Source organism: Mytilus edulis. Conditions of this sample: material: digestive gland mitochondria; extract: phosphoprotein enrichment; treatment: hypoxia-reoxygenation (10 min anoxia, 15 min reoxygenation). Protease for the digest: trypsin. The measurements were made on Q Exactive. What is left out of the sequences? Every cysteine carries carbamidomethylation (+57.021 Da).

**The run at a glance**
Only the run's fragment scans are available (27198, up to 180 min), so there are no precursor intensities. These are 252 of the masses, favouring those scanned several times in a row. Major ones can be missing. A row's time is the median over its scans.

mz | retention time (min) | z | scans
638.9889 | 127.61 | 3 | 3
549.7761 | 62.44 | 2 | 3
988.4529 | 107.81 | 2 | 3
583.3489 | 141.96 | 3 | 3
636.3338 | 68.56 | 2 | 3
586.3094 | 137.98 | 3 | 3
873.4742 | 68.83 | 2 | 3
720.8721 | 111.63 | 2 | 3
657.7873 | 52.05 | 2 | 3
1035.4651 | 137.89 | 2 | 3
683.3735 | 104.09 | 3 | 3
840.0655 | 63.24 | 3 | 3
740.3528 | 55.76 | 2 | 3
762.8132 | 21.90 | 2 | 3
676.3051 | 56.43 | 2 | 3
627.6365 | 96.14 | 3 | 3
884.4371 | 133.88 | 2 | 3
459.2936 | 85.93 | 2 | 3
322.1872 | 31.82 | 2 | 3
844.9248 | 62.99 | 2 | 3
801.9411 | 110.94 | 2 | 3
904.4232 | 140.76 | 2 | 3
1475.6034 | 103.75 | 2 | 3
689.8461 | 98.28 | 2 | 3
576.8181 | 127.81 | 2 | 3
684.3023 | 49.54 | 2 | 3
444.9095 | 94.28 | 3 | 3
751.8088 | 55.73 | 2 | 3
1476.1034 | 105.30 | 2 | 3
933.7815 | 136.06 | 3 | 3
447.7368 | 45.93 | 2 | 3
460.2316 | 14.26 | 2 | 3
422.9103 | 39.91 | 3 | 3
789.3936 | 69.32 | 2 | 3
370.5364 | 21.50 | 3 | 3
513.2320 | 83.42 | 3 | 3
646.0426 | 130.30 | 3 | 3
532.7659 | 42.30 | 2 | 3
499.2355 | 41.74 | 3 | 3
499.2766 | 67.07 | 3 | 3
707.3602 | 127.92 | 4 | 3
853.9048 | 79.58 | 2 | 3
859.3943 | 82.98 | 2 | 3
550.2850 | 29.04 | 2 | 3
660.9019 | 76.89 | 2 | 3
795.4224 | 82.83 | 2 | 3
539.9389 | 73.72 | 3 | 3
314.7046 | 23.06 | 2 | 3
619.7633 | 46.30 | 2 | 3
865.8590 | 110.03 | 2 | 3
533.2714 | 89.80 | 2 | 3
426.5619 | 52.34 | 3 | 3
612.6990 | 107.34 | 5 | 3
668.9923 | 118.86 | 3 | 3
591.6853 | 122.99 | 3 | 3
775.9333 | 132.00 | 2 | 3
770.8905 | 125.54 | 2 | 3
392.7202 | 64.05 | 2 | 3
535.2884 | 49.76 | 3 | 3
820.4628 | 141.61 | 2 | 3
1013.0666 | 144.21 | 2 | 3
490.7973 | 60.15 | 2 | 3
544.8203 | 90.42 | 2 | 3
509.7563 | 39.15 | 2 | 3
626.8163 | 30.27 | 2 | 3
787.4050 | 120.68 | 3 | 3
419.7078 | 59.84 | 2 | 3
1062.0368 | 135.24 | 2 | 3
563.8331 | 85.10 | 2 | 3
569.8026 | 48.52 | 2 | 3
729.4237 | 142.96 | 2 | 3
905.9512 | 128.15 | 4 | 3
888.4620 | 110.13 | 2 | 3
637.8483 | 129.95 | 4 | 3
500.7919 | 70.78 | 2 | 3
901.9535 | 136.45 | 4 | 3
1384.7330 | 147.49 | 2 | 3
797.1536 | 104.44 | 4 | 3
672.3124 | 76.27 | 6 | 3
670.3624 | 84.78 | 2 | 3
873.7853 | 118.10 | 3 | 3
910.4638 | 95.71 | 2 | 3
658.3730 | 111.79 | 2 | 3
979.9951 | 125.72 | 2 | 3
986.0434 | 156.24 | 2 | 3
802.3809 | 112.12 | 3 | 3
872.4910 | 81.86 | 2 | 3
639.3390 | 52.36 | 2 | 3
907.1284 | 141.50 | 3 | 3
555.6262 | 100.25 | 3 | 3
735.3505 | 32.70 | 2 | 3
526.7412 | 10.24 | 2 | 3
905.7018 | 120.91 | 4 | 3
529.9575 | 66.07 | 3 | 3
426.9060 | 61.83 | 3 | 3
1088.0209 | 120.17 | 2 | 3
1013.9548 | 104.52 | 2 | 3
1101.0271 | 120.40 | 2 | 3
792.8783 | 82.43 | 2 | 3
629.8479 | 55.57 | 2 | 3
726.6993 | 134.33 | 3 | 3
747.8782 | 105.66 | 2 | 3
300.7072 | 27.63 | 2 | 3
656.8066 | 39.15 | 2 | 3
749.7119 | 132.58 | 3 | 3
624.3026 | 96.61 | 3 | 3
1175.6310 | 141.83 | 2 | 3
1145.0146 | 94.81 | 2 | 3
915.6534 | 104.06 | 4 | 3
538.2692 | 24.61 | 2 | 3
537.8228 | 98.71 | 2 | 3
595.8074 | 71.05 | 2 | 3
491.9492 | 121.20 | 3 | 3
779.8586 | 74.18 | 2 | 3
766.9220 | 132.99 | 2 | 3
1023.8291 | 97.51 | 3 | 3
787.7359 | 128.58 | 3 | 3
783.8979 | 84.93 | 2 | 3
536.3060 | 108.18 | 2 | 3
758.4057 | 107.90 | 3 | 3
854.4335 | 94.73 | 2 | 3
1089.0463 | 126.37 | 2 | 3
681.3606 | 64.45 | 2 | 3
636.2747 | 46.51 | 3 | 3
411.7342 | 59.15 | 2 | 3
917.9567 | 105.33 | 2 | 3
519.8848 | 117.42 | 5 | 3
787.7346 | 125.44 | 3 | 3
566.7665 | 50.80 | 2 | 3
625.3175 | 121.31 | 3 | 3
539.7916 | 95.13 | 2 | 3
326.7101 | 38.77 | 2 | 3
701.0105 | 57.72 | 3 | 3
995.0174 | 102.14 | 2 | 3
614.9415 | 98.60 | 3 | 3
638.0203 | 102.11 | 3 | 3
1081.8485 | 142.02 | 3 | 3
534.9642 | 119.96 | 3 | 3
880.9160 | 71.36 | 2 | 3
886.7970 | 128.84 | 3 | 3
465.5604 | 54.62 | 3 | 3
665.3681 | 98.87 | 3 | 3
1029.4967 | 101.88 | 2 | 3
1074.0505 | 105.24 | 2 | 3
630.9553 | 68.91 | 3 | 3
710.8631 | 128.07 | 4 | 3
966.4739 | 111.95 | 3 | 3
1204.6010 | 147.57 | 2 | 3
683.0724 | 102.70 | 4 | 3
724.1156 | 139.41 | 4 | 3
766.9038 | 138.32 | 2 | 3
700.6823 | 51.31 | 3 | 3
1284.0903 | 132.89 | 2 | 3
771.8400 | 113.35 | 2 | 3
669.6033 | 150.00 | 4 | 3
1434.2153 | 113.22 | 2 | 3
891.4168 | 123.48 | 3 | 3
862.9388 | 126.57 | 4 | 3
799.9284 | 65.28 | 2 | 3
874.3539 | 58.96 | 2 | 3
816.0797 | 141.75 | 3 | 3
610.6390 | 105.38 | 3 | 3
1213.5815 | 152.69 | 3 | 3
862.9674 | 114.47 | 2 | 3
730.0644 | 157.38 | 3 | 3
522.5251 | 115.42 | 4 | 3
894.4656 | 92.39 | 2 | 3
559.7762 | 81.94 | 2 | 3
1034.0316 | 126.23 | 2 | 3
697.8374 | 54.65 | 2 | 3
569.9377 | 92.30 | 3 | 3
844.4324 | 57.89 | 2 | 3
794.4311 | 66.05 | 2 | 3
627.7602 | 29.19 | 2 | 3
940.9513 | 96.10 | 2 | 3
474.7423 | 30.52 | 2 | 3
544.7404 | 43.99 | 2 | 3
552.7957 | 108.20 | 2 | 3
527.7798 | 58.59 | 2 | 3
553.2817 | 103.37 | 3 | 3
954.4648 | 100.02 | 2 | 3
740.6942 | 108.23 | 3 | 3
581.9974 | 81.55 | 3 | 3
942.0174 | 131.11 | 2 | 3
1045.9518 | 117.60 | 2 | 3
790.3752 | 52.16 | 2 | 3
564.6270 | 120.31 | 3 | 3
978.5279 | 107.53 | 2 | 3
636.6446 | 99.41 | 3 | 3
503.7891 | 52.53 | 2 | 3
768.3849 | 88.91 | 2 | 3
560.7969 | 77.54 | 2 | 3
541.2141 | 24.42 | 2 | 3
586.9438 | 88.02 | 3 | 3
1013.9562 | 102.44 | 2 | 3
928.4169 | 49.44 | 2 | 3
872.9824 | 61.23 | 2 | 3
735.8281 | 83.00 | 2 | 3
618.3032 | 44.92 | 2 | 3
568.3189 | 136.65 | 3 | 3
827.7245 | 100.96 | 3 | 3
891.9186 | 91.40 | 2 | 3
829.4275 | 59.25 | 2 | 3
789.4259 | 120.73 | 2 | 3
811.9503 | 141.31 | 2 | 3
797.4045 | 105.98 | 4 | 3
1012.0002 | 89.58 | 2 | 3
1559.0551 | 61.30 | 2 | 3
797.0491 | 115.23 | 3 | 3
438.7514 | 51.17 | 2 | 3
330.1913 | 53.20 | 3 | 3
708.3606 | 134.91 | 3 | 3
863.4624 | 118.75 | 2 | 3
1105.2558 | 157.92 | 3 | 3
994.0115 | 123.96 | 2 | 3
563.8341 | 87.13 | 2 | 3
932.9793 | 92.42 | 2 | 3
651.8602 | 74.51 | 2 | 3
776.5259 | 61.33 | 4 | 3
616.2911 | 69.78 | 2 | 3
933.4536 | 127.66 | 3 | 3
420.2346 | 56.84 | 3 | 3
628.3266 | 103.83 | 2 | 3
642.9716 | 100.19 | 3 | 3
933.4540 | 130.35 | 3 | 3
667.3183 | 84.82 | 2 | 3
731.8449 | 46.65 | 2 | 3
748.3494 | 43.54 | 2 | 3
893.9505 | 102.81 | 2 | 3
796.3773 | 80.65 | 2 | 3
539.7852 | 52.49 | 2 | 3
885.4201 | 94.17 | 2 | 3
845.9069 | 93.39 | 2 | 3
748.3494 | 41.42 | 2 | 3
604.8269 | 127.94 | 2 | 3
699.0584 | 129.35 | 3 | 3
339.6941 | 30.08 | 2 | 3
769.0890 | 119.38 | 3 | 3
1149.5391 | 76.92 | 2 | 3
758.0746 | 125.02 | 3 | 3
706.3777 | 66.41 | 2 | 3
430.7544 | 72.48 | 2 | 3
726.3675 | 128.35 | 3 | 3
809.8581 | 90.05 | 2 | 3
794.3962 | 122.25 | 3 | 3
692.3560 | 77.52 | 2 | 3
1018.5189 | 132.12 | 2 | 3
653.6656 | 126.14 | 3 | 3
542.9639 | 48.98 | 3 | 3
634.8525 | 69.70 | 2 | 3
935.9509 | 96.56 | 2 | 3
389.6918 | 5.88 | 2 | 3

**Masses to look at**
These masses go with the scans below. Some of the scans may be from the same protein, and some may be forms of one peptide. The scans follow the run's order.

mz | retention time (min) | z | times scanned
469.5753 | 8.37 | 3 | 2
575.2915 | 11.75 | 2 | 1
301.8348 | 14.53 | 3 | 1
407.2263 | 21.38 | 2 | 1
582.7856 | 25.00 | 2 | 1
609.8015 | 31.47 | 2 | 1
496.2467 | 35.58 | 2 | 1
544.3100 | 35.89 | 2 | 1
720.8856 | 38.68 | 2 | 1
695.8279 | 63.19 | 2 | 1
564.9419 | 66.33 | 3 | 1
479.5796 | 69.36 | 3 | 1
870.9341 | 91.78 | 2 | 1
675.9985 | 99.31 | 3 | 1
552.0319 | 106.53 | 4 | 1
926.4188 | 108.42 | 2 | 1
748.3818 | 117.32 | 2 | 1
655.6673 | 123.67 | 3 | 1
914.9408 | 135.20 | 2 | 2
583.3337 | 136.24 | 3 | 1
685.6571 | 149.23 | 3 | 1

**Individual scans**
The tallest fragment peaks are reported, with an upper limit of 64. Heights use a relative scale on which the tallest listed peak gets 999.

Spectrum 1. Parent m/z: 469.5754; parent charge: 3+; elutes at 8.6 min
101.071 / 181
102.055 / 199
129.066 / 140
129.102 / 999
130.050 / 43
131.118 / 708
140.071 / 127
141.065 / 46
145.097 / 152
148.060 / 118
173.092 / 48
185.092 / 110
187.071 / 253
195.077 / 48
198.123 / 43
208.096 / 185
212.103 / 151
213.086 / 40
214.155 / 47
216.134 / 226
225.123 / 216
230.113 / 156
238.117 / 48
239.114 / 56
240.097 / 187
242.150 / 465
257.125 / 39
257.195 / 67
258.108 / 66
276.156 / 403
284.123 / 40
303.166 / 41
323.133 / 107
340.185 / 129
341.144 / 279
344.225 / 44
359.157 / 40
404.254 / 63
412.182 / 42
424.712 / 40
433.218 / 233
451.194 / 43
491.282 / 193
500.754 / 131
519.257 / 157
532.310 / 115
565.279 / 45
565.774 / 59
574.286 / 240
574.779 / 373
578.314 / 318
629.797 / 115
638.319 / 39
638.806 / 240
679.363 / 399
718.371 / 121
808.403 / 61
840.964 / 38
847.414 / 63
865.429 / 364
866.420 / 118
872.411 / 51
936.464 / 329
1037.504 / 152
Peak identities: 148.060 [y1+], 276.156 [y2+], 404.254 [y3+], 491.282 [y4+], 578.314 [y5+], 679.363 [y6+], 340.185 [y6++], 808.403 [y7+], 865.429 [y8+], 433.218 [y8++], 936.464 [y9+], 1037.504 [y10+], 519.257 [y10++], 242.150 [b2+], 130.050 [y1-H2O+], 847.414 [y8-H2O+], 574.286 [y11-H2O++], 574.779 [y11-NH3++], 638.319 [y12-H2O++], 638.806 [y12-NH3++], 225.123 [b2-NH3+], 214.155 [a2+], 129.066 [int. AG], 145.097 [int. TA-CO], 173.092 [int. TA], 187.071 [int. GE], 198.123 [int. SK-H2O], 212.103 [int. QT-H2O], 216.134 [int. SK], 230.113 [int. QT], 240.097 [int. AGE-H2O], 257.125 [int. QQ], 257.195 [int. KK], 258.108 [int. AGE], 303.166 [int. SSK], 359.157 [int. TAGE], 101.071 [imm. Q], 102.055 [imm. E]
First choice: LQQTAGETSSKKE - 99%
Source protein: Endoplasmic reticulum transmembrane protein (MEDL_29477, A0A8S3S1G2)

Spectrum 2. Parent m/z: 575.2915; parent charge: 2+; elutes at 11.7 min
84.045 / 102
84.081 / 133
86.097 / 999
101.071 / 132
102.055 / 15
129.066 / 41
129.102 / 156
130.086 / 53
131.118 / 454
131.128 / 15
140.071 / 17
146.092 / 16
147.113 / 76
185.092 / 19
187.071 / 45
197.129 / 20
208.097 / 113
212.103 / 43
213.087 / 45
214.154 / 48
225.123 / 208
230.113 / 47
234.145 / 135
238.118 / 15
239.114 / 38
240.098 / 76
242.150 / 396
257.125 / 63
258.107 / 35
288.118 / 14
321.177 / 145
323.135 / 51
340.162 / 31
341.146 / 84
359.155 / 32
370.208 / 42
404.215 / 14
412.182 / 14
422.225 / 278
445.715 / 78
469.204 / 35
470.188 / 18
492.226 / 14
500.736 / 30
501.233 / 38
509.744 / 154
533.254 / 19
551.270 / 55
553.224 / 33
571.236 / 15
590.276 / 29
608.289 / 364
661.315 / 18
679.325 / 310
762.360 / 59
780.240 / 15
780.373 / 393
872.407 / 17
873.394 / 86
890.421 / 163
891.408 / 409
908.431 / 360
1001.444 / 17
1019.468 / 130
Compared with scan 1, this peptide measures about 257.14 Da lighter. Shared peaks include that scan's b2+. Shifted by that mass: that scan's y3+ to 147.113 (y1+ here), y4+ to 234.145 (y2+ here), y5+ to 321.177 (y3+ here), y6+ to 422.225 (y4+ here), y7+ to 551.270 (y5+ here).
Peak identities: 147.113 [y1+], 234.145 [y2+], 321.177 [y3+], 422.225 [y4+], 551.270 [y5+], 608.289 [y6+], 679.325 [y7+], 780.373 [y8+], 908.431 [y9+], 242.150 [b2+], 370.208 [b3+], 129.102 [y1-H2O+], 130.086 [y1-NH3+], 404.215 [y4-H2O+], 533.254 [y5-H2O+], 590.276 [y6-H2O+], 661.315 [y7-H2O+], 762.360 [y8-H2O+], 890.421 [y9-H2O+], 891.408 [y9-NH3+], 445.715 [y9-H2O++], 1019.468 [y10-NH3+], 509.744 [y10-H2O++], 225.123 [b2-NH3+], 214.154 [a2+], 129.066 [int. AG], 187.071 [int. GE], 212.103 [int. QT-H2O], 230.113 [int. QT], 240.098 [int. AGE-H2O], 257.125 [int. QQ], 258.107 [int. AGE], 288.118 [int. GET], 359.155 [int. TAGE], 84.045 [imm. E-H2O], 84.081 [imm. K-NH3], 86.097 [imm. L/I], 101.071 [imm. Q], 102.055 [imm. E]
First choice: LQQTAGETSSK - 99%
Source protein: Endoplasmic reticulum transmembrane protein (MEDL_29477, A0A8S3S1G2)

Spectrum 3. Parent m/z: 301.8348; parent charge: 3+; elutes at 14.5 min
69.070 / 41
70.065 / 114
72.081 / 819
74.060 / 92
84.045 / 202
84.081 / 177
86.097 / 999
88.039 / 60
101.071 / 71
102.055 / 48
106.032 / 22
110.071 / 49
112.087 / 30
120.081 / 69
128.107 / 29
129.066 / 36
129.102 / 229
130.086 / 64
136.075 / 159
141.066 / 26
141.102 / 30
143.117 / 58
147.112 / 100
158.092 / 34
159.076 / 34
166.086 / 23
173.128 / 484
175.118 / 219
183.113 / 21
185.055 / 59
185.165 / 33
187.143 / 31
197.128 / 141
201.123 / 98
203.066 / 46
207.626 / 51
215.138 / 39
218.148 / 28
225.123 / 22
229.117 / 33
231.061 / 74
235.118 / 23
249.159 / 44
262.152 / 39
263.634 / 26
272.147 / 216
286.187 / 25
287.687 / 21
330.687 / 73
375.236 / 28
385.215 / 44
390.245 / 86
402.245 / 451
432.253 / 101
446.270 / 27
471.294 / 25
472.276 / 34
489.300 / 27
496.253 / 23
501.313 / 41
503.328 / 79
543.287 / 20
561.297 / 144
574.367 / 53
Peak identities: 147.112 [y1+], 74.060 [y1++], 390.245 [y3+], 503.328 [y4+], 574.367 [y5+], 287.687 [y5++], 129.102 [y1-H2O+], 130.086 [y1-NH3+], 286.187 [y2-NH3+], 72.081 [imm. V], 84.081 [imm. K-NH3], 86.097 [imm. L/I], 88.039 [imm. D], 112.087 [imm. R-NH3]
First choice: VDDALSRK - 45%
Source protein: Ras GTPase-activating-like protein IQGAP1,Ras GTPase-activating-like protein IQGAP3,Ras GTPase-activating-like protein IQGAP2 (MEDL_30399, A0A8S3S8P5), if the peptide is right

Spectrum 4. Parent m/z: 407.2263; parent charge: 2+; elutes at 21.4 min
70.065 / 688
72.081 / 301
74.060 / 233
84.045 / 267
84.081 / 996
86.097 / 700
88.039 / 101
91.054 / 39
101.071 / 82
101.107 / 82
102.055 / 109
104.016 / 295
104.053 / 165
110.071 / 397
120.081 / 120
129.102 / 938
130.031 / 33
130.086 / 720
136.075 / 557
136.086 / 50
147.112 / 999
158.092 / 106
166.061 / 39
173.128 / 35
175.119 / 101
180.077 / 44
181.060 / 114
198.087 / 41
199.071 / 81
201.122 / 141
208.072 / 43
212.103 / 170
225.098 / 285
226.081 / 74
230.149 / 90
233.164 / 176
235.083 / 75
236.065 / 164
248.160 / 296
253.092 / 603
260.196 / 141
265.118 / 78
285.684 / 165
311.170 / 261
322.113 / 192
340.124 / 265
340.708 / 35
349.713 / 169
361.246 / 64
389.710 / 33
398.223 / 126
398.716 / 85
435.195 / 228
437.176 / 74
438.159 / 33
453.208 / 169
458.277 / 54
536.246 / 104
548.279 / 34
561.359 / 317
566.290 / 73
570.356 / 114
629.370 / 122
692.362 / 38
Peak identities: 147.112 [y1+], 248.160 [y2+], 361.246 [y3+], 561.359 [y5+], 349.713 [y6++], 253.092 [b2+], 340.124 [b3+], 453.208 [b4+], 566.290 [b5+], 129.102 [y1-H2O+], 130.086 [y1-NH3+], 230.149 [y2-H2O+], 340.708 [y6-H2O++], 235.083 [b2-H2O+], 322.113 [b3-H2O+], 435.195 [b4-H2O+], 548.279 [b5-H2O+], 88.039 [a1+], 225.098 [a2+], 398.223 [precursor-H2O++], 398.716 [precursor-NH3++], 173.128 [int. SL-CO], 201.122 [int. SL], 74.060 [imm. T], 84.081 [imm. K-NH3], 86.097 [imm. L/I], 101.107 [imm. K], 110.071 [imm. H]
First choice: DHSLLTK - 99%
Source protein: Ras GTPase-activating-like protein IQGAP1,Ras GTPase-activating-like protein IQGAP3,Ras GTPase-activating-like protein IQGAP2 (MEDL_30399, A0A8S3S8P5)

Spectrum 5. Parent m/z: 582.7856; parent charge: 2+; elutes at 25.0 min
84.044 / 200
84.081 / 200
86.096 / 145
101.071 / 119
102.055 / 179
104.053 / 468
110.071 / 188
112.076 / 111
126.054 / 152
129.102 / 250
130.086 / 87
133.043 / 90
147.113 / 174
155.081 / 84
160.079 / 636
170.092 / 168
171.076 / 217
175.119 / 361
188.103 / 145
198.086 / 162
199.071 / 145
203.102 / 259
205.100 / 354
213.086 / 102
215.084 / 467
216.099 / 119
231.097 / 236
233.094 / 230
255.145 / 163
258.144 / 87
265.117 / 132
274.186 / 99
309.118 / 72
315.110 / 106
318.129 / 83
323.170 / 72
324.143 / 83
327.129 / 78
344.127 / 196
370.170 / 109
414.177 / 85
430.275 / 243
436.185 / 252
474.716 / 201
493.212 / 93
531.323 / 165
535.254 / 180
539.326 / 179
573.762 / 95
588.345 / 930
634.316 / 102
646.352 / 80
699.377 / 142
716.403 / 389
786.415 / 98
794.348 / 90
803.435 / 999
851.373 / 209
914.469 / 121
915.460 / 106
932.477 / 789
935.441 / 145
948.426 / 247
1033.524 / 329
Peak identities: 175.119 [y1+], 274.186 [y2+], 430.275 [y4+], 531.323 [y5+], 588.345 [y6+], 716.403 [y7+], 803.435 [y8+], 932.477 [y9+], 1033.524 [y10+], 233.094 [b2+], 699.377 [y7-NH3+], 786.415 [y8-NH3+], 914.469 [y9-H2O+], 215.084 [b2-H2O+], 344.127 [b3-H2O+], 205.100 [a2+], 188.103 [int. SQ-CO], 198.086 [int. SQ-H2O], 203.102 [int. TE-CO], 213.086 [int. TE-H2O], 216.099 [int. SQ], 231.097 [int. TE], 258.144 [int. TGV], 318.129 [int. TES], 84.044 [imm. E-H2O], 101.071 [imm. Q], 102.055 [imm. E], 104.053 [imm. M]
First choice: MTESQGTGVVR - 99%
Source protein: Ras GTPase-activating-like protein IQGAP1,Ras GTPase-activating-like protein IQGAP3,Ras GTPase-activating-like protein IQGAP2 (MEDL_30399, A0A8S3S8P5)

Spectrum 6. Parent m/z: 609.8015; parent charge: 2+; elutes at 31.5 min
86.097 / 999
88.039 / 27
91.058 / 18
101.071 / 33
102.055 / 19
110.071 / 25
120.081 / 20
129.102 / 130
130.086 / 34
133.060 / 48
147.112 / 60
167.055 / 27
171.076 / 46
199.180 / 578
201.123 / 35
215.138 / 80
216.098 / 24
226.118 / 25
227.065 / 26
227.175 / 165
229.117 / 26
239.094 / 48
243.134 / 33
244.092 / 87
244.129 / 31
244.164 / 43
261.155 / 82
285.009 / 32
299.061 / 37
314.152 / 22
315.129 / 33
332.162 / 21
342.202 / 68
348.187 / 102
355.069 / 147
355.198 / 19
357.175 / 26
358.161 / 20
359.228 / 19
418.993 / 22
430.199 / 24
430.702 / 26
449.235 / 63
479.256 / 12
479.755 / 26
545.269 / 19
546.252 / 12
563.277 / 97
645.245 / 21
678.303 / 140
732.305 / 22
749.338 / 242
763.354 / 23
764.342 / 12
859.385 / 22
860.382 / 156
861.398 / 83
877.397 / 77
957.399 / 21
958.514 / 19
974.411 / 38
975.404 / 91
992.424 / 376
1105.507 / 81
Peak identities: 147.112 [y1+], 261.155 [y2+], 348.187 [y3+], 449.235 [y4+], 563.277 [y5+], 678.303 [y6+], 749.338 [y7+], 877.397 [y8+], 992.424 [y9+], 1105.507 [y10+], 227.175 [b2+], 342.202 [b3+], 129.102 [y1-H2O+], 130.086 [y1-NH3+], 244.129 [y2-NH3+], 545.269 [y5-H2O+], 546.252 [y5-NH3+], 859.385 [y8-H2O+], 430.199 [y8-H2O++], 974.411 [y9-H2O+], 975.404 [y9-NH3+], 199.180 [a2+], 201.123 [int. LD-CO], 216.098 [int. NT], 229.117 [int. LD], 244.092 [int. DQ], 315.129 [int. DQA], 357.175 [int. LDQ], 86.097 [imm. L/I], 88.039 [imm. D], 101.071 [imm. Q], 430.702 [y8-H2O++ iso1]
First choice: LLDQADNTSNK - 99%
Source protein: Endoplasmic reticulum transmembrane protein (MEDL_29477, A0A8S3S1G2)

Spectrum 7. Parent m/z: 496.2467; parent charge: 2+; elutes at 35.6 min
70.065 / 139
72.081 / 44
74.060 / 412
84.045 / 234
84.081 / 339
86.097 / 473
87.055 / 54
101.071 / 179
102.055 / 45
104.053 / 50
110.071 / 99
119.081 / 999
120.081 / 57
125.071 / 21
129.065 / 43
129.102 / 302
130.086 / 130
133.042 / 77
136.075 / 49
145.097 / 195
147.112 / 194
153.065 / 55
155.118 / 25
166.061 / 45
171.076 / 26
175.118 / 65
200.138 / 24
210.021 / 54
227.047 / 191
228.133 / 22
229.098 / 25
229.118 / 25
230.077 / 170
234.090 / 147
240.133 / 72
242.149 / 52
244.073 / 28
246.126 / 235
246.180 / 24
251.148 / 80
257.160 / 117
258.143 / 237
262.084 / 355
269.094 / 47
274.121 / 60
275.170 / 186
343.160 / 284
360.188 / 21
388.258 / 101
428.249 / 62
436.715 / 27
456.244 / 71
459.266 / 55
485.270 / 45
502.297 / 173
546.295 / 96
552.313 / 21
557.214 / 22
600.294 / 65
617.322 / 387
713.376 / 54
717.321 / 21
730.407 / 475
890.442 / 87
Peak identities: 147.112 [y1+], 275.170 [y2+], 388.258 [y3+], 502.297 [y4+], 617.322 [y5+], 730.407 [y6+], 890.442 [y7+], 262.084 [b2+], 717.321 [b6+], 129.102 [y1-H2O+], 130.086 [y1-NH3+], 257.160 [y2-H2O+], 258.143 [y2-NH3+], 485.270 [y4-NH3+], 600.294 [y5-NH3+], 713.376 [y6-NH3+], 436.715 [y7-H2O++], 244.073 [b2-H2O+], 74.060 [a1+], 234.090 [a2+], 200.138 [int. NL-CO], 228.133 [int. NL], 229.118 [int. ID], 230.077 [int. DN], 242.149 [int. LQ], 246.126 [int. CI-CO], 274.121 [int. CI], 343.160 [int. IDN], 456.244 [int. IDNL], 84.045 [imm. Q-NH3], 84.081 [imm. K-NH3], 86.097 [imm. L/I], 87.055 [imm. N], 101.071 [imm. Q], 133.042 [imm. C(cam)]
First choice: TCIDNLQK - 99%
Source protein: Ras GTPase-activating-like protein IQGAP1,Ras GTPase-activating-like protein IQGAP3,Ras GTPase-activating-like protein IQGAP2 (MEDL_30399, A0A8S3S8P5)

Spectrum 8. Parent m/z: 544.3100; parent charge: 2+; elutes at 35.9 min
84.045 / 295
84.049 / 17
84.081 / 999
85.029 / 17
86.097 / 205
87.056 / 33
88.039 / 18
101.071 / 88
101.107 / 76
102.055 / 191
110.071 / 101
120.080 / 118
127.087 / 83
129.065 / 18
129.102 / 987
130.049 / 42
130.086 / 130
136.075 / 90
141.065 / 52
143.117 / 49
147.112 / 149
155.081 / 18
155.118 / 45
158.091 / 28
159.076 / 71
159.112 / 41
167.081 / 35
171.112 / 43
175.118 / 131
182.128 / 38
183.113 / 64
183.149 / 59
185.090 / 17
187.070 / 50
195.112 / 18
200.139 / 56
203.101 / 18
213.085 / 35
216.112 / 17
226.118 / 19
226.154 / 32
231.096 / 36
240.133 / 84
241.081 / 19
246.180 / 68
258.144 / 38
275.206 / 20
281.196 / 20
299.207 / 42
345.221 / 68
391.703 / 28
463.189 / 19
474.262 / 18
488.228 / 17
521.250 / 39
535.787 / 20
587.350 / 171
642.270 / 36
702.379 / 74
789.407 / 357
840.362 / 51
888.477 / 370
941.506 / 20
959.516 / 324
Peak identities: 175.118 [y1+], 345.221 [y3+], 474.262 [y4+], 587.350 [y5+], 702.379 [y6+], 789.407 [y7+], 888.477 [y8+], 959.516 [y9+], 200.139 [b2+], 299.207 [b3+], 158.091 [y1-NH3+], 941.506 [y9-H2O+], 182.128 [b2-H2O+], 183.113 [b2-NH3+], 281.196 [b3-H2O+], 101.107 [a1+], 240.133 [int. AVS-H2O], 258.144 [int. AVS], 84.045 [imm. E-H2O], 84.081 [imm. K-NH3], 86.097 [imm. L/I], 88.039 [imm. D], 102.055 [imm. E]
First choice: KAVSDLEAVR - 99%
Source protein: Endoplasmic reticulum transmembrane protein (MEDL_29477, A0A8S3S1G2)

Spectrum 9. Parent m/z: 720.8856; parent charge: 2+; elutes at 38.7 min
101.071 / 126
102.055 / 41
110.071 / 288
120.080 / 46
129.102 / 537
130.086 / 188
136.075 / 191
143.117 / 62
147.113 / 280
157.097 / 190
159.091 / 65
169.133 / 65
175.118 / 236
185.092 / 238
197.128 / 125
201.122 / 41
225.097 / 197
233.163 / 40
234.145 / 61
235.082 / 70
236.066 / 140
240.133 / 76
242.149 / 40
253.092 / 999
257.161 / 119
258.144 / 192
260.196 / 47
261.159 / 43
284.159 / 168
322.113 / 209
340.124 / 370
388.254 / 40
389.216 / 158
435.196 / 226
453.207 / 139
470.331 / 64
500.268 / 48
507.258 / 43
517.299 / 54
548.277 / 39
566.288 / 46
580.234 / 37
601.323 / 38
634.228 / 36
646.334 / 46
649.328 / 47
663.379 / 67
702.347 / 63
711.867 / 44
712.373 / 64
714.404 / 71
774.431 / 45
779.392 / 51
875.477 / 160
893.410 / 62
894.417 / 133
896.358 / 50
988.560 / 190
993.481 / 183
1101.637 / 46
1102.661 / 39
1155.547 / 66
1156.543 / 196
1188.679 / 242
Relative to scan 4, this peptide measures about 627.32 Da heavier. Shared peaks include scan 4's b2+, b3+, b4+, b5+ and y1+. Moved by the same mass, divided by the ion's charge: scan 4's y2+ to 875.477 (y7+ here), y3+ to 988.560 (y8+ here), y5+ to 1188.679 (y10+ here), y6++ to 663.379 (y11++ here).
Peak identities: 147.113 [y1+], 388.254 [y3+], 517.299 [y4+], 646.334 [y5+], 774.431 [y6+], 875.477 [y7+], 988.560 [y8+], 1101.637 [y9+], 1188.679 [y10+], 663.379 [y11++], 253.092 [b2+], 340.124 [b3+], 453.207 [b4+], 566.288 [b5+], 129.102 [y1-H2O+], 130.086 [y1-NH3+], 257.161 [y2-H2O+], 258.144 [y2-NH3+], 500.268 [y4-NH3+], 235.082 [b2-H2O+], 322.113 [b3-H2O+], 435.196 [b4-H2O+], 548.277 [b5-H2O+], 649.328 [b6-H2O+], 389.216 [b7-H2O++], 225.097 [a2+], 712.373 [precursor-NH3++], 201.122 [int. SL], 242.149 [int. IQ], 101.071 [imm. Q], 102.055 [imm. E], 110.071 [imm. H]
First choice: DHSLLTKEEIQK - 99%
Source protein: Ras GTPase-activating-like protein IQGAP1,Ras GTPase-activating-like protein IQGAP3,Ras GTPase-activating-like protein IQGAP2 (MEDL_30399, A0A8S3S8P5)

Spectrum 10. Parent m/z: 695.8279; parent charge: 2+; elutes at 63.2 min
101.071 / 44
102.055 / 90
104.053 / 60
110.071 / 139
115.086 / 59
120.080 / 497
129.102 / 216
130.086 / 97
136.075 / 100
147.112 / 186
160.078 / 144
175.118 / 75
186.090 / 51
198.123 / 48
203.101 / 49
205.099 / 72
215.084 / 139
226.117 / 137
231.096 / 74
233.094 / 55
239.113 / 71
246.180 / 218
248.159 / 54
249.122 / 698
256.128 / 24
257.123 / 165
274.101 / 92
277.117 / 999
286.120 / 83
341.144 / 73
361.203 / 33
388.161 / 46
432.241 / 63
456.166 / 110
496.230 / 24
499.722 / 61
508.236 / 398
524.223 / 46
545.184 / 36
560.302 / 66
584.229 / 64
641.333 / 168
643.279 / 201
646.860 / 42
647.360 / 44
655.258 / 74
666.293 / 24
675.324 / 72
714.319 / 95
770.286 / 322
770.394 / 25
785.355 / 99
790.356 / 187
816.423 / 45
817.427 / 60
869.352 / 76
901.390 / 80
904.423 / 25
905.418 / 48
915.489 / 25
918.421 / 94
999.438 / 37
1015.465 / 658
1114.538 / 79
Peak identities: 147.112 [y1+], 246.180 [y2+], 361.203 [y3+], 432.241 [y4+], 560.302 [y5+], 675.324 [y6+], 790.356 [y7+], 918.421 [y8+], 1015.465 [y9+], 508.236 [y9++], 1114.538 [y10+], 277.117 [b2+], 129.102 [y1-H2O+], 130.086 [y1-NH3+], 901.390 [y8-NH3+], 499.722 [y9-NH3++], 249.122 [a2+], 198.123 [int. PQ-CO], 226.117 [int. PQ], 341.144 [int. PQD], 584.229 [int. PQDDQ], 101.071 [imm. Q], 102.055 [imm. E], 120.080 [imm. F]
First choice: FEVPQDDQADVK - 99%
Source protein: Ras GTPase-activating-like protein IQGAP1,Ras GTPase-activating-like protein IQGAP3,Ras GTPase-activating-like protein IQGAP2 (MEDL_30399, A0A8S3S8P5)

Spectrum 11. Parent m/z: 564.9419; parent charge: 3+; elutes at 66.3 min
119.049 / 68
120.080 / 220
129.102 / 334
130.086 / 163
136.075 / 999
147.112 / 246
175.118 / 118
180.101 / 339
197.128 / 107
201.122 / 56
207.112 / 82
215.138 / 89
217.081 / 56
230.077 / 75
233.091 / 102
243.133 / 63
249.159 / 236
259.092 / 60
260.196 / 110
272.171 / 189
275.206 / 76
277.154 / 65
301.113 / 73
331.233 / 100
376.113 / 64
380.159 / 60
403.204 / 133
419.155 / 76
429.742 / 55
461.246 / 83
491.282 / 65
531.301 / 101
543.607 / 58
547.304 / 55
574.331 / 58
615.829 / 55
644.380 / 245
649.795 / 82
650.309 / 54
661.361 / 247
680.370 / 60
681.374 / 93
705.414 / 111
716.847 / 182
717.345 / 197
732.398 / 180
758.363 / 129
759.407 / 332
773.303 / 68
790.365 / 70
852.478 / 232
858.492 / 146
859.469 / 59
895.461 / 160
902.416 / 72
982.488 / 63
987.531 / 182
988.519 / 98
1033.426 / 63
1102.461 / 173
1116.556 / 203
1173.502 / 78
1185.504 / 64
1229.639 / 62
Peak identities: 175.118 [y1+], 403.204 [y3+], 531.301 [y4+], 644.380 [y5+], 759.407 [y6+], 429.742 [y7++], 987.531 [y8+], 1116.556 [y9+], 1229.639 [y10+], 376.113 [b3-NH3+], 301.113 [int. NDA], 136.075 [imm. Y]
First choice: YNDALEEVDLKNNR - 99%
Source protein: Endoplasmic reticulum transmembrane protein (MEDL_29477, A0A8S3S1G2)

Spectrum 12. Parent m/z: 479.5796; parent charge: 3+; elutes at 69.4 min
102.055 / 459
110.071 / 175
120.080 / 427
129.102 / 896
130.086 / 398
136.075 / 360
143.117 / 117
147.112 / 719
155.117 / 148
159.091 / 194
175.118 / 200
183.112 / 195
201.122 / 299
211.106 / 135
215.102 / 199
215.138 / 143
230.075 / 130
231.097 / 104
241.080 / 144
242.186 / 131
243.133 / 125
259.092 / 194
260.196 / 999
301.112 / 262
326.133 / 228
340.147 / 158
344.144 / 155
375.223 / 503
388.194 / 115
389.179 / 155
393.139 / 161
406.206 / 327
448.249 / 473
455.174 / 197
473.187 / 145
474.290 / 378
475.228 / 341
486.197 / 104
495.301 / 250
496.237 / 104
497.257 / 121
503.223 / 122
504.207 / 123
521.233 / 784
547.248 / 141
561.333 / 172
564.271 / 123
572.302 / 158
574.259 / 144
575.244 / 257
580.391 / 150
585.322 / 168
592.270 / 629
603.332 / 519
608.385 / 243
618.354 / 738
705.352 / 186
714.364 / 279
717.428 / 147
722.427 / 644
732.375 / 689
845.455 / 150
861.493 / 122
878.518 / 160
Peak identities: 147.112 [y1+], 260.196 [y2+], 375.223 [y3+], 474.290 [y4+], 603.332 [y5+], 732.375 [y6+], 845.455 [y7+], 406.206 [b3+], 521.233 [b4+], 592.270 [b5+], 705.352 [b6+], 129.102 [y1-H2O+], 130.086 [y1-NH3+], 242.186 [y2-H2O+], 585.322 [y5-H2O+], 714.364 [y6-H2O+], 388.194 [b3-H2O+], 389.179 [b3-NH3+], 503.223 [b4-H2O+], 504.207 [b4-NH3+], 574.259 [b5-H2O+], 575.244 [b5-NH3+], 564.271 [a5+], 215.102 [int. VD], 215.138 [int. LE-CO], 230.075 [int. ND], 231.097 [int. EE-CO], 241.080 [int. EE-H2O], 243.133 [int. LE], 259.092 [int. EE], 301.112 [int. NDA], 326.133 [int. EVD-H2O], 344.144 [int. EVD], 393.139 [int. YND], 473.187 [int. EEVD], 102.055 [imm. E], 136.075 [imm. Y]
First choice: KYNDALEEVDLK - 99%
Source protein: Endoplasmic reticulum transmembrane protein (MEDL_29477, A0A8S3S1G2)

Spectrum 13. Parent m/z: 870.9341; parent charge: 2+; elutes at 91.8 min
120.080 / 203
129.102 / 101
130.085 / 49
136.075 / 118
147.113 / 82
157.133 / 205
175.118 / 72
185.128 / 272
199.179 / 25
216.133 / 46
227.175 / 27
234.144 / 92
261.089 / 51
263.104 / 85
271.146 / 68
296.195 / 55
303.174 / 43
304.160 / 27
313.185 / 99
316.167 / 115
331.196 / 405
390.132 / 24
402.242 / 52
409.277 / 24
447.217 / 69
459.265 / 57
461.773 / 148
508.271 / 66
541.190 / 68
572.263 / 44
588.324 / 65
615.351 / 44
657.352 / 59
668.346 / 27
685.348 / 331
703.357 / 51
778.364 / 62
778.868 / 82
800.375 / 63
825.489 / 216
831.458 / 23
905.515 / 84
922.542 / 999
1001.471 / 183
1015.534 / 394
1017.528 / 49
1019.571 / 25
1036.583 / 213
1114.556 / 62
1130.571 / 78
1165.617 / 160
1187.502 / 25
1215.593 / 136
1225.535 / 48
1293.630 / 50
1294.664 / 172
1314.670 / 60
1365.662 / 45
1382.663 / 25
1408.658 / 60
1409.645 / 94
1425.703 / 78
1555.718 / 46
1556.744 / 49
Peak identities: 175.118 [y1+], 303.174 [y2+], 402.242 [y3+], 615.351 [y5+], 825.489 [y7+], 922.542 [y8+], 461.773 [y8++], 1036.583 [y9+], 1165.617 [y10+], 1294.664 [y11+], 1425.703 [y12+], 1556.744 [y13+], 778.868 [y13++], 185.128 [b2+], 316.167 [b3+], 905.515 [y8-NH3+], 1408.658 [y12-NH3+], 157.133 [a2+], 261.089 [int. ME], 313.185 [int. NVV], 390.132 [int. MEE]
First choice: ALMMEENPPLNVVQR - 90%
Source protein: Ras GTPase-activating-like protein IQGAP1,Ras GTPase-activating-like protein IQGAP3,Ras GTPase-activating-like protein IQGAP2 (MEDL_30399, A0A8S3S8P5)

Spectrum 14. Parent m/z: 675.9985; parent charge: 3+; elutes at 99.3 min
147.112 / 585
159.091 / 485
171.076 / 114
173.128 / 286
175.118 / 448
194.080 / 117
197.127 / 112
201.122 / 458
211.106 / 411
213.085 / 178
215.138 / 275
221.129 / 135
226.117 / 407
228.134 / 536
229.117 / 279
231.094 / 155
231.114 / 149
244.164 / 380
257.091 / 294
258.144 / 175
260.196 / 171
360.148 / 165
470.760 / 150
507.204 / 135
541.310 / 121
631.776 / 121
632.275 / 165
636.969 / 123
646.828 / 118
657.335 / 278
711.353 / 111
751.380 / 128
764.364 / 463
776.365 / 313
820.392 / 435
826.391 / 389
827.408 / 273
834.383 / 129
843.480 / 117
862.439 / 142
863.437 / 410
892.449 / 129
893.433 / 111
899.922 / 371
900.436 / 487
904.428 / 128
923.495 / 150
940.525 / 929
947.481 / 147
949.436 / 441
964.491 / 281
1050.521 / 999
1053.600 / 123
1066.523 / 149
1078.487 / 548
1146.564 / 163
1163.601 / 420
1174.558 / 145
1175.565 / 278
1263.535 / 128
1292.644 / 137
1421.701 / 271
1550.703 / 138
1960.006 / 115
Peak identities: 147.112 [y1+], 892.449 [y7+], 1050.521 [y9+], 1163.601 [y10+], 1292.644 [y11+], 646.828 [y11++], 826.391 [y14++], 899.922 [y15++], 228.134 [b2+], 258.144 [y2-H2O+], 1146.564 [y10-NH3+], 211.106 [b2-NH3+], 507.204 [int. FTEE]
First choice: VQFTEEEISAMRSELEK - 99%
Source protein: Ras GTPase-activating-like protein IQGAP1,Ras GTPase-activating-like protein IQGAP3,Ras GTPase-activating-like protein IQGAP2 (MEDL_30399, A0A8S3S8P5)

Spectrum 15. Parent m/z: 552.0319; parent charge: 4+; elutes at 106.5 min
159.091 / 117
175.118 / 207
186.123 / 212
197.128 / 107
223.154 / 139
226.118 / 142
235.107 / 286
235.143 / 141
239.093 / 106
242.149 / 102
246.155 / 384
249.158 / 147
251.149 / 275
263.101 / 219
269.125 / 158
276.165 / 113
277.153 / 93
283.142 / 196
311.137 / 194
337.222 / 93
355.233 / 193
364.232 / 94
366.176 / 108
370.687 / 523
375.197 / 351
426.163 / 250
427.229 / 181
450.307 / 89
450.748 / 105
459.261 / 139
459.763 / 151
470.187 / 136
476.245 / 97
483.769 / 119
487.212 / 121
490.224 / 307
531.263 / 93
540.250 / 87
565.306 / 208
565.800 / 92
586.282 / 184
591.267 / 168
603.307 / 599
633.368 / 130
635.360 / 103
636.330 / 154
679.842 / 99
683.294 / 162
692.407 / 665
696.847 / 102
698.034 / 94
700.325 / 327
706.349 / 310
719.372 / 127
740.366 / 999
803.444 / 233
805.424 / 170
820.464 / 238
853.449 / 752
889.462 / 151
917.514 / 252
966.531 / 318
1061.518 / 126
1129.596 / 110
Peak identities: 175.118 [y1+], 246.155 [y2+], 375.197 [y3+], 490.224 [y4+], 603.307 [y5+], 740.366 [y6+], 370.687 [y6++], 853.449 [y7+], 427.229 [y7++], 966.531 [y8+], 483.769 [y8++], 1129.596 [y9+], 565.306 [y9++], 586.282 [b5+], 700.325 [b6+], 683.294 [b6-NH3+], 186.123 [a2+], 223.154 [int. IH-CO], 235.107 [int. DF-CO], 249.158 [int. YI-CO], 251.149 [int. IH], 263.101 [int. DF], 277.153 [int. YI], 283.142 [int. FY-CO], 311.137 [int. FY], 364.232 [int. IIH], 366.176 [int. HLD], 426.163 [int. DFY], 487.212 [int. KDEN]
First choice: NVKDENIDFYIIHLDEAR with an M+1 precursor - 99%
Source protein: Ras GTPase-activating-like protein IQGAP1,Ras GTPase-activating-like protein IQGAP3,Ras GTPase-activating-like protein IQGAP2 (MEDL_30399, A0A8S3S8P5)

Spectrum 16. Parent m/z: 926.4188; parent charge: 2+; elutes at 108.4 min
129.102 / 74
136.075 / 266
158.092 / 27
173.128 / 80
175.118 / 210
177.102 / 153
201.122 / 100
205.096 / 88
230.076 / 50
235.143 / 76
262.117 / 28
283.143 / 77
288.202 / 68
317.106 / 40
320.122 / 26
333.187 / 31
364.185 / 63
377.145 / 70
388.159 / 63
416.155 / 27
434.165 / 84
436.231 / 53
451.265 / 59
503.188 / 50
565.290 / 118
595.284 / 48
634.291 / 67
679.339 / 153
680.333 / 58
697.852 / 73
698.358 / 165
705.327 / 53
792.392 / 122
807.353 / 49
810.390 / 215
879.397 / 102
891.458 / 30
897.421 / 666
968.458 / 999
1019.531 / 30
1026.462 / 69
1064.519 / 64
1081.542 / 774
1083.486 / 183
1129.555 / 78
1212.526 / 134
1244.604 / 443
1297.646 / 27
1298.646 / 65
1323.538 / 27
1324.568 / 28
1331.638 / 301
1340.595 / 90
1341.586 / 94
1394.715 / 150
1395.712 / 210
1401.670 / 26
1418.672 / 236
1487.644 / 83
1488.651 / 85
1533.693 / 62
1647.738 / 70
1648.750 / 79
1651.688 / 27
Peak identities: 175.118 [y1+], 288.202 [y2+], 451.265 [y3+], 810.390 [y6+], 897.421 [y7+], 968.458 [y8+], 1081.542 [y9+], 1244.604 [y10+], 1331.638 [y11+], 1418.672 [y12+], 1533.693 [y13+], 1647.738 [y15+], 205.096 [b2+], 262.117 [b3+], 434.165 [b5+], 158.092 [y1-NH3+], 1064.519 [y9-NH3+], 416.155 [b5-H2O+], 503.188 [b6-H2O+], 177.102 [a2+], 230.076 [int. GGD], 317.106 [int. GGDS], 364.185 [int. SYL], 377.145 [int. FGGD], 136.075 [imm. Y], 1648.750 [y15+ iso1]
First choice: GFGGDSSYLASMNNYIR - 99%
Source protein: Ras GTPase-activating-like protein IQGAP1,Ras GTPase-activating-like protein IQGAP3,Ras GTPase-activating-like protein IQGAP2 (MEDL_30399, A0A8S3S8P5)

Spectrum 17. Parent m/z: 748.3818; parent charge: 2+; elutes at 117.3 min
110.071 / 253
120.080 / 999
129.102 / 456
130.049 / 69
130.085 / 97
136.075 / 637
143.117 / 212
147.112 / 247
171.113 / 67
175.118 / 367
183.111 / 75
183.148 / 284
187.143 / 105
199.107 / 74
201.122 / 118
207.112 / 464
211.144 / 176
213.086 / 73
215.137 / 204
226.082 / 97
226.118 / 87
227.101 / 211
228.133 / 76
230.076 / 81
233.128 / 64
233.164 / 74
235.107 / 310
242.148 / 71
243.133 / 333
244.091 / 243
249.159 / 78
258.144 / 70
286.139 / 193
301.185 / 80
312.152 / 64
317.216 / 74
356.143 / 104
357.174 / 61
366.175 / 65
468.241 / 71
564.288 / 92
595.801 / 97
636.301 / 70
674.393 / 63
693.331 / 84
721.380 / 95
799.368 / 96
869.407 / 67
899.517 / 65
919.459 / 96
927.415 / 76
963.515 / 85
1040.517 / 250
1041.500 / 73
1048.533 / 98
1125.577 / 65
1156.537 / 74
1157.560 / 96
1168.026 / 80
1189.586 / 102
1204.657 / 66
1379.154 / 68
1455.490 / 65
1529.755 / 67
Peak identities: 175.118 [y1+], 636.301 [y5+], 799.368 [y6+], 927.415 [y7+], 1040.517 [y8+], 244.091 [b2+], 357.174 [b3+], 226.082 [b2-H2O+], 120.080 [imm. F], 136.075 [imm. Y]
First choice: ENLVLQYAENFR - 90%
Source protein: Dynein regulatory complex subunit 7 (MEDL_57441, A0A8S3UGQ0)

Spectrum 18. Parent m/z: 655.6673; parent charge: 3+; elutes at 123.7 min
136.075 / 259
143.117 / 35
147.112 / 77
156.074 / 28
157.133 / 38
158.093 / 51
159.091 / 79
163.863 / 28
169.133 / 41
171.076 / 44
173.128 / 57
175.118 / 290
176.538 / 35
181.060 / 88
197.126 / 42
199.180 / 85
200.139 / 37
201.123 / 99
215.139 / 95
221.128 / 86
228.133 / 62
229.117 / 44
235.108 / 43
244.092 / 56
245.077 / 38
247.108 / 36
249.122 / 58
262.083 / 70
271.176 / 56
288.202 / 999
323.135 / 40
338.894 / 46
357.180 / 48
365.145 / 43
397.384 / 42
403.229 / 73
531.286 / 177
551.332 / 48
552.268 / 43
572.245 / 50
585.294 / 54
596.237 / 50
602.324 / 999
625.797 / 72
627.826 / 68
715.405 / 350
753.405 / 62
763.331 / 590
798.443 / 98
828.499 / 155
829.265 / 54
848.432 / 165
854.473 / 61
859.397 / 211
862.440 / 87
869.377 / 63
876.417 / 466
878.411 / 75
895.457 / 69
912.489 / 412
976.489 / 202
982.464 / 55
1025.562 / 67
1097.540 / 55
Peak identities: 175.118 [y1+], 288.202 [y2+], 403.229 [y3+], 531.286 [y4+], 602.324 [y5+], 715.405 [y6+], 862.440 [y7+], 976.489 [y8+], 763.331 [b6+], 876.417 [b7+], 552.268 [b9++], 625.797 [b10++], 158.093 [y1-NH3+], 271.176 [y2-NH3+], 585.294 [y5-NH3+], 798.443 [y7-CH4SO+], 912.489 [y8-CH4SO+], 1025.562 [y9-CH4SO+], 859.397 [b7-NH3+], 200.139 [int. IN-CO], 201.123 [int. DI-CO], 228.133 [int. IN], 229.117 [int. DI], 244.092 [int. QD], 262.083 [int. NM[Oxidation]], 136.075 [imm. Y]
First choice: KNNYQDIINM[Oxidation]IAQDIR - 99%
Source protein: Ras GTPase-activating-like protein IQGAP1,Ras GTPase-activating-like protein IQGAP3,Ras GTPase-activating-like protein IQGAP2 (MEDL_30399, A0A8S3S8P5)

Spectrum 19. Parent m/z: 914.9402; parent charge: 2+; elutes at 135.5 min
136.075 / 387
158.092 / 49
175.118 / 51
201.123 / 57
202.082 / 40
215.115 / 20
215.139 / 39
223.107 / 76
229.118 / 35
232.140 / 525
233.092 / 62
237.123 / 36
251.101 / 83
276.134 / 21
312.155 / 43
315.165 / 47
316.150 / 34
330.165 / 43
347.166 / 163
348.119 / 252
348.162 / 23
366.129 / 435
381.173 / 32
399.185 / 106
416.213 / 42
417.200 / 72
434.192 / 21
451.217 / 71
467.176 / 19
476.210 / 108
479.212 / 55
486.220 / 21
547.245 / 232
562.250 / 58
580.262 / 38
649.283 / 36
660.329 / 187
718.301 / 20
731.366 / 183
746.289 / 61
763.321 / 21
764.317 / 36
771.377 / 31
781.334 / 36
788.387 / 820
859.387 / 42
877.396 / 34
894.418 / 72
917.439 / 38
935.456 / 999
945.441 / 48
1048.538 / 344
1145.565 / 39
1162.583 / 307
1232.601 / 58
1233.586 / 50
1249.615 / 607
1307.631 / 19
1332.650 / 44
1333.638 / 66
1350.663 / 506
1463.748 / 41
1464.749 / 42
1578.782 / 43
Peak identities: no ion series assigned
First choice: not identified

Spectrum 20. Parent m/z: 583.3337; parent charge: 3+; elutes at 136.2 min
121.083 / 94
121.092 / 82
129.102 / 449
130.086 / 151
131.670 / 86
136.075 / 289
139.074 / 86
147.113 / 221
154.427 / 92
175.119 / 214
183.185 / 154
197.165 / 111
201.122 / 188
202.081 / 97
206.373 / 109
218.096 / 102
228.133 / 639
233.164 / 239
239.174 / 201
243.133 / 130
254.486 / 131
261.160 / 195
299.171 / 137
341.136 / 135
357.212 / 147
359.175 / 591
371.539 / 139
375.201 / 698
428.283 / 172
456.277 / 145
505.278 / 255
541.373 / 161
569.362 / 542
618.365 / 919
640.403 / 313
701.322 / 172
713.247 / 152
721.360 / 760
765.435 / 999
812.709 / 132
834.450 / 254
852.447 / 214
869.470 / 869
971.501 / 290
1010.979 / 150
Peak identities: no ion series assigned
First choice: no peptide assigned

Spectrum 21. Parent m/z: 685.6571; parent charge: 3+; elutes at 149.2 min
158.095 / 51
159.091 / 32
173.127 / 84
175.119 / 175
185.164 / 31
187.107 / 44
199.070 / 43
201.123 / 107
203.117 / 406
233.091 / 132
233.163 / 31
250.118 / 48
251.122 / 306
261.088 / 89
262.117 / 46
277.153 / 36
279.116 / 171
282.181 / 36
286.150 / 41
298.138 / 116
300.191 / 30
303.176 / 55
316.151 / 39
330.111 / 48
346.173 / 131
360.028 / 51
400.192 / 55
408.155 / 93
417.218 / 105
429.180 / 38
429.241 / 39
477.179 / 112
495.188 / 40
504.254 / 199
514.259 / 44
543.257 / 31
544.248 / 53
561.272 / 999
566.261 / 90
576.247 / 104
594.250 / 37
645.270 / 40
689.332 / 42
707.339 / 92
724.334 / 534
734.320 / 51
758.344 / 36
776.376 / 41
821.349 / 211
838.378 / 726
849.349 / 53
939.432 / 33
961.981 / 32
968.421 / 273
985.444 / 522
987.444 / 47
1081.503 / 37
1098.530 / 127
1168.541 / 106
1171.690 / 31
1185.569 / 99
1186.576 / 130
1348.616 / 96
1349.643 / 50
Peak identities: 175.119 [y1+], 303.176 [y2+], 417.218 [y3+], 504.254 [y4+], 561.272 [y5+], 724.334 [y6+], 838.378 [y7+], 985.444 [y8+], 1098.530 [y9+], 1185.569 [y10+], 1348.616 [y11+], 279.116 [b2+], 408.155 [b3+], 495.188 [b4+], 594.250 [b5+], 707.339 [b6+], 158.095 [y1-NH3+], 286.150 [y2-NH3+], 400.192 [y3-NH3+], 543.257 [y5-H2O+], 544.248 [y5-NH3+], 821.349 [y7-NH3+], 968.421 [y8-NH3+], 1081.503 [y9-NH3+], 1168.541 [y10-NH3+], 477.179 [b4-H2O+], 576.247 [b5-H2O+], 689.332 [b6-H2O+], 939.432 [b8-H2O+], 251.122 [a2+], 566.261 [a5+], 173.127 [int. SL-CO], 187.107 [int. SV], 201.123 [int. SL], 261.088 [int. ME], 262.117 [int. FN], 277.153 [int. IY], 282.181 [int. SVI-H2O], 298.138 [int. ESV-H2O], 300.191 [int. SVI], 316.151 [int. ESV], 1186.576 [y10+ iso1]
First choice: FMESVIYSLFNYGSNQR - 99%
Source protein: Ras GTPase-activating-like protein IQGAP1,Ras GTPase-activating-like protein IQGAP3,Ras GTPase-activating-like protein IQGAP2 (MEDL_30399, A0A8S3S8P5)

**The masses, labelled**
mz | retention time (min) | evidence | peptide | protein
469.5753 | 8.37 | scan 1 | LQQTAGETSSKKE | Endoplasmic reticulum transmembrane protein (A0A8S3S1G2)
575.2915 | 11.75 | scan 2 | LQQTAGETSSK | Endoplasmic reticulum transmembrane protein (A0A8S3S1G2)
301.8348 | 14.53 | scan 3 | VDDALSRK (only a guess) | Ras GTPase-activating-like protein IQGAP1,Ras GTPase-activating-like protein IQGAP3,Ras GTPase-activating-like protein IQGAP2 (A0A8S3S8P5), if the peptide is right
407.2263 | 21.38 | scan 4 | DHSLLTK | Ras GTPase-activating-like protein IQGAP1,Ras GTPase-activating-like protein IQGAP3,Ras GTPase-activating-like protein IQGAP2 (A0A8S3S8P5)
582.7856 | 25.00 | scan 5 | MTESQGTGVVR | Ras GTPase-activating-like protein IQGAP1,Ras GTPase-activating-like protein IQGAP3,Ras GTPase-activating-like protein IQGAP2 (A0A8S3S8P5)
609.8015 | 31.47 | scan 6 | LLDQADNTSNK | Endoplasmic reticulum transmembrane protein (A0A8S3S1G2)
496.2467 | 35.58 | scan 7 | TCIDNLQK | Ras GTPase-activating-like protein IQGAP1,Ras GTPase-activating-like protein IQGAP3,Ras GTPase-activating-like protein IQGAP2 (A0A8S3S8P5)
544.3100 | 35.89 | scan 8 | KAVSDLEAVR | Endoplasmic reticulum transmembrane protein (A0A8S3S1G2)
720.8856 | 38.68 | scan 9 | DHSLLTKEEIQK | Ras GTPase-activating-like protein IQGAP1,Ras GTPase-activating-like protein IQGAP3,Ras GTPase-activating-like protein IQGAP2 (A0A8S3S8P5)
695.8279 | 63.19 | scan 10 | FEVPQDDQADVK | Ras GTPase-activating-like protein IQGAP1,Ras GTPase-activating-like protein IQGAP3,Ras GTPase-activating-like protein IQGAP2 (A0A8S3S8P5)
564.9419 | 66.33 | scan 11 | YNDALEEVDLKNNR | Endoplasmic reticulum transmembrane protein (A0A8S3S1G2)
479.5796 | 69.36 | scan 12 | KYNDALEEVDLK | Endoplasmic reticulum transmembrane protein (A0A8S3S1G2)
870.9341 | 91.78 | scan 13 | ALMMEENPPLNVVQR | Ras GTPase-activating-like protein IQGAP1,Ras GTPase-activating-like protein IQGAP3,Ras GTPase-activating-like protein IQGAP2 (A0A8S3S8P5)
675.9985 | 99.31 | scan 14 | VQFTEEEISAMRSELEK | Ras GTPase-activating-like protein IQGAP1,Ras GTPase-activating-like protein IQGAP3,Ras GTPase-activating-like protein IQGAP2 (A0A8S3S8P5)
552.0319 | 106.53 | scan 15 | NVKDENIDFYIIHLDEAR with an M+1 precursor | Ras GTPase-activating-like protein IQGAP1,Ras GTPase-activating-like protein IQGAP3,Ras GTPase-activating-like protein IQGAP2 (A0A8S3S8P5)
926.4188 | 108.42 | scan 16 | GFGGDSSYLASMNNYIR | Ras GTPase-activating-like protein IQGAP1,Ras GTPase-activating-like protein IQGAP3,Ras GTPase-activating-like protein IQGAP2 (A0A8S3S8P5)
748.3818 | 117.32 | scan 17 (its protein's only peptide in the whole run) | ENLVLQYAENFR | Dynein regulatory complex subunit 7 (A0A8S3UGQ0) (rests on one peptide)
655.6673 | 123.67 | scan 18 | KNNYQDIINM[Oxidation]IAQDIR | Ras GTPase-activating-like protein IQGAP1,Ras GTPase-activating-like protein IQGAP3,Ras GTPase-activating-like protein IQGAP2 (A0A8S3S8P5)
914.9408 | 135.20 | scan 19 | unknown | -
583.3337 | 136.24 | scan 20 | unknown | -
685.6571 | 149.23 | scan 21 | FMESVIYSLFNYGSNQR | Ras GTPase-activating-like protein IQGAP1,Ras GTPase-activating-like protein IQGAP3,Ras GTPase-activating-like protein IQGAP2 (A0A8S3S8P5)

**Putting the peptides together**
- Scans 1, 2, 6, 8, 11 and 12: 6 peptides of Endoplasmic reticulum transmembrane protein (MEDL_29477, A0A8S3S1G2). These scans cover residues 53-67, 131-141, 174-183 and 203-215 of its 215 residues.
- Scans 4, 5, 7, 9, 10, 13, 14, 15, 16, 18 and 21: 11 peptides of Ras GTPase-activating-like protein IQGAP1,Ras GTPase-activating-like protein IQGAP3,Ras GTPase-activating-like protein IQGAP2 (MEDL_30399, A0A8S3S8P5). These scans cover residues 31-47, 213-230, 507-518, 648-662, 784-800, 1006-1022, 1138-1149, 1201-1211, 1246-1261 and 1304-1311 of its 1441 residues. Scan 3 may belong here too.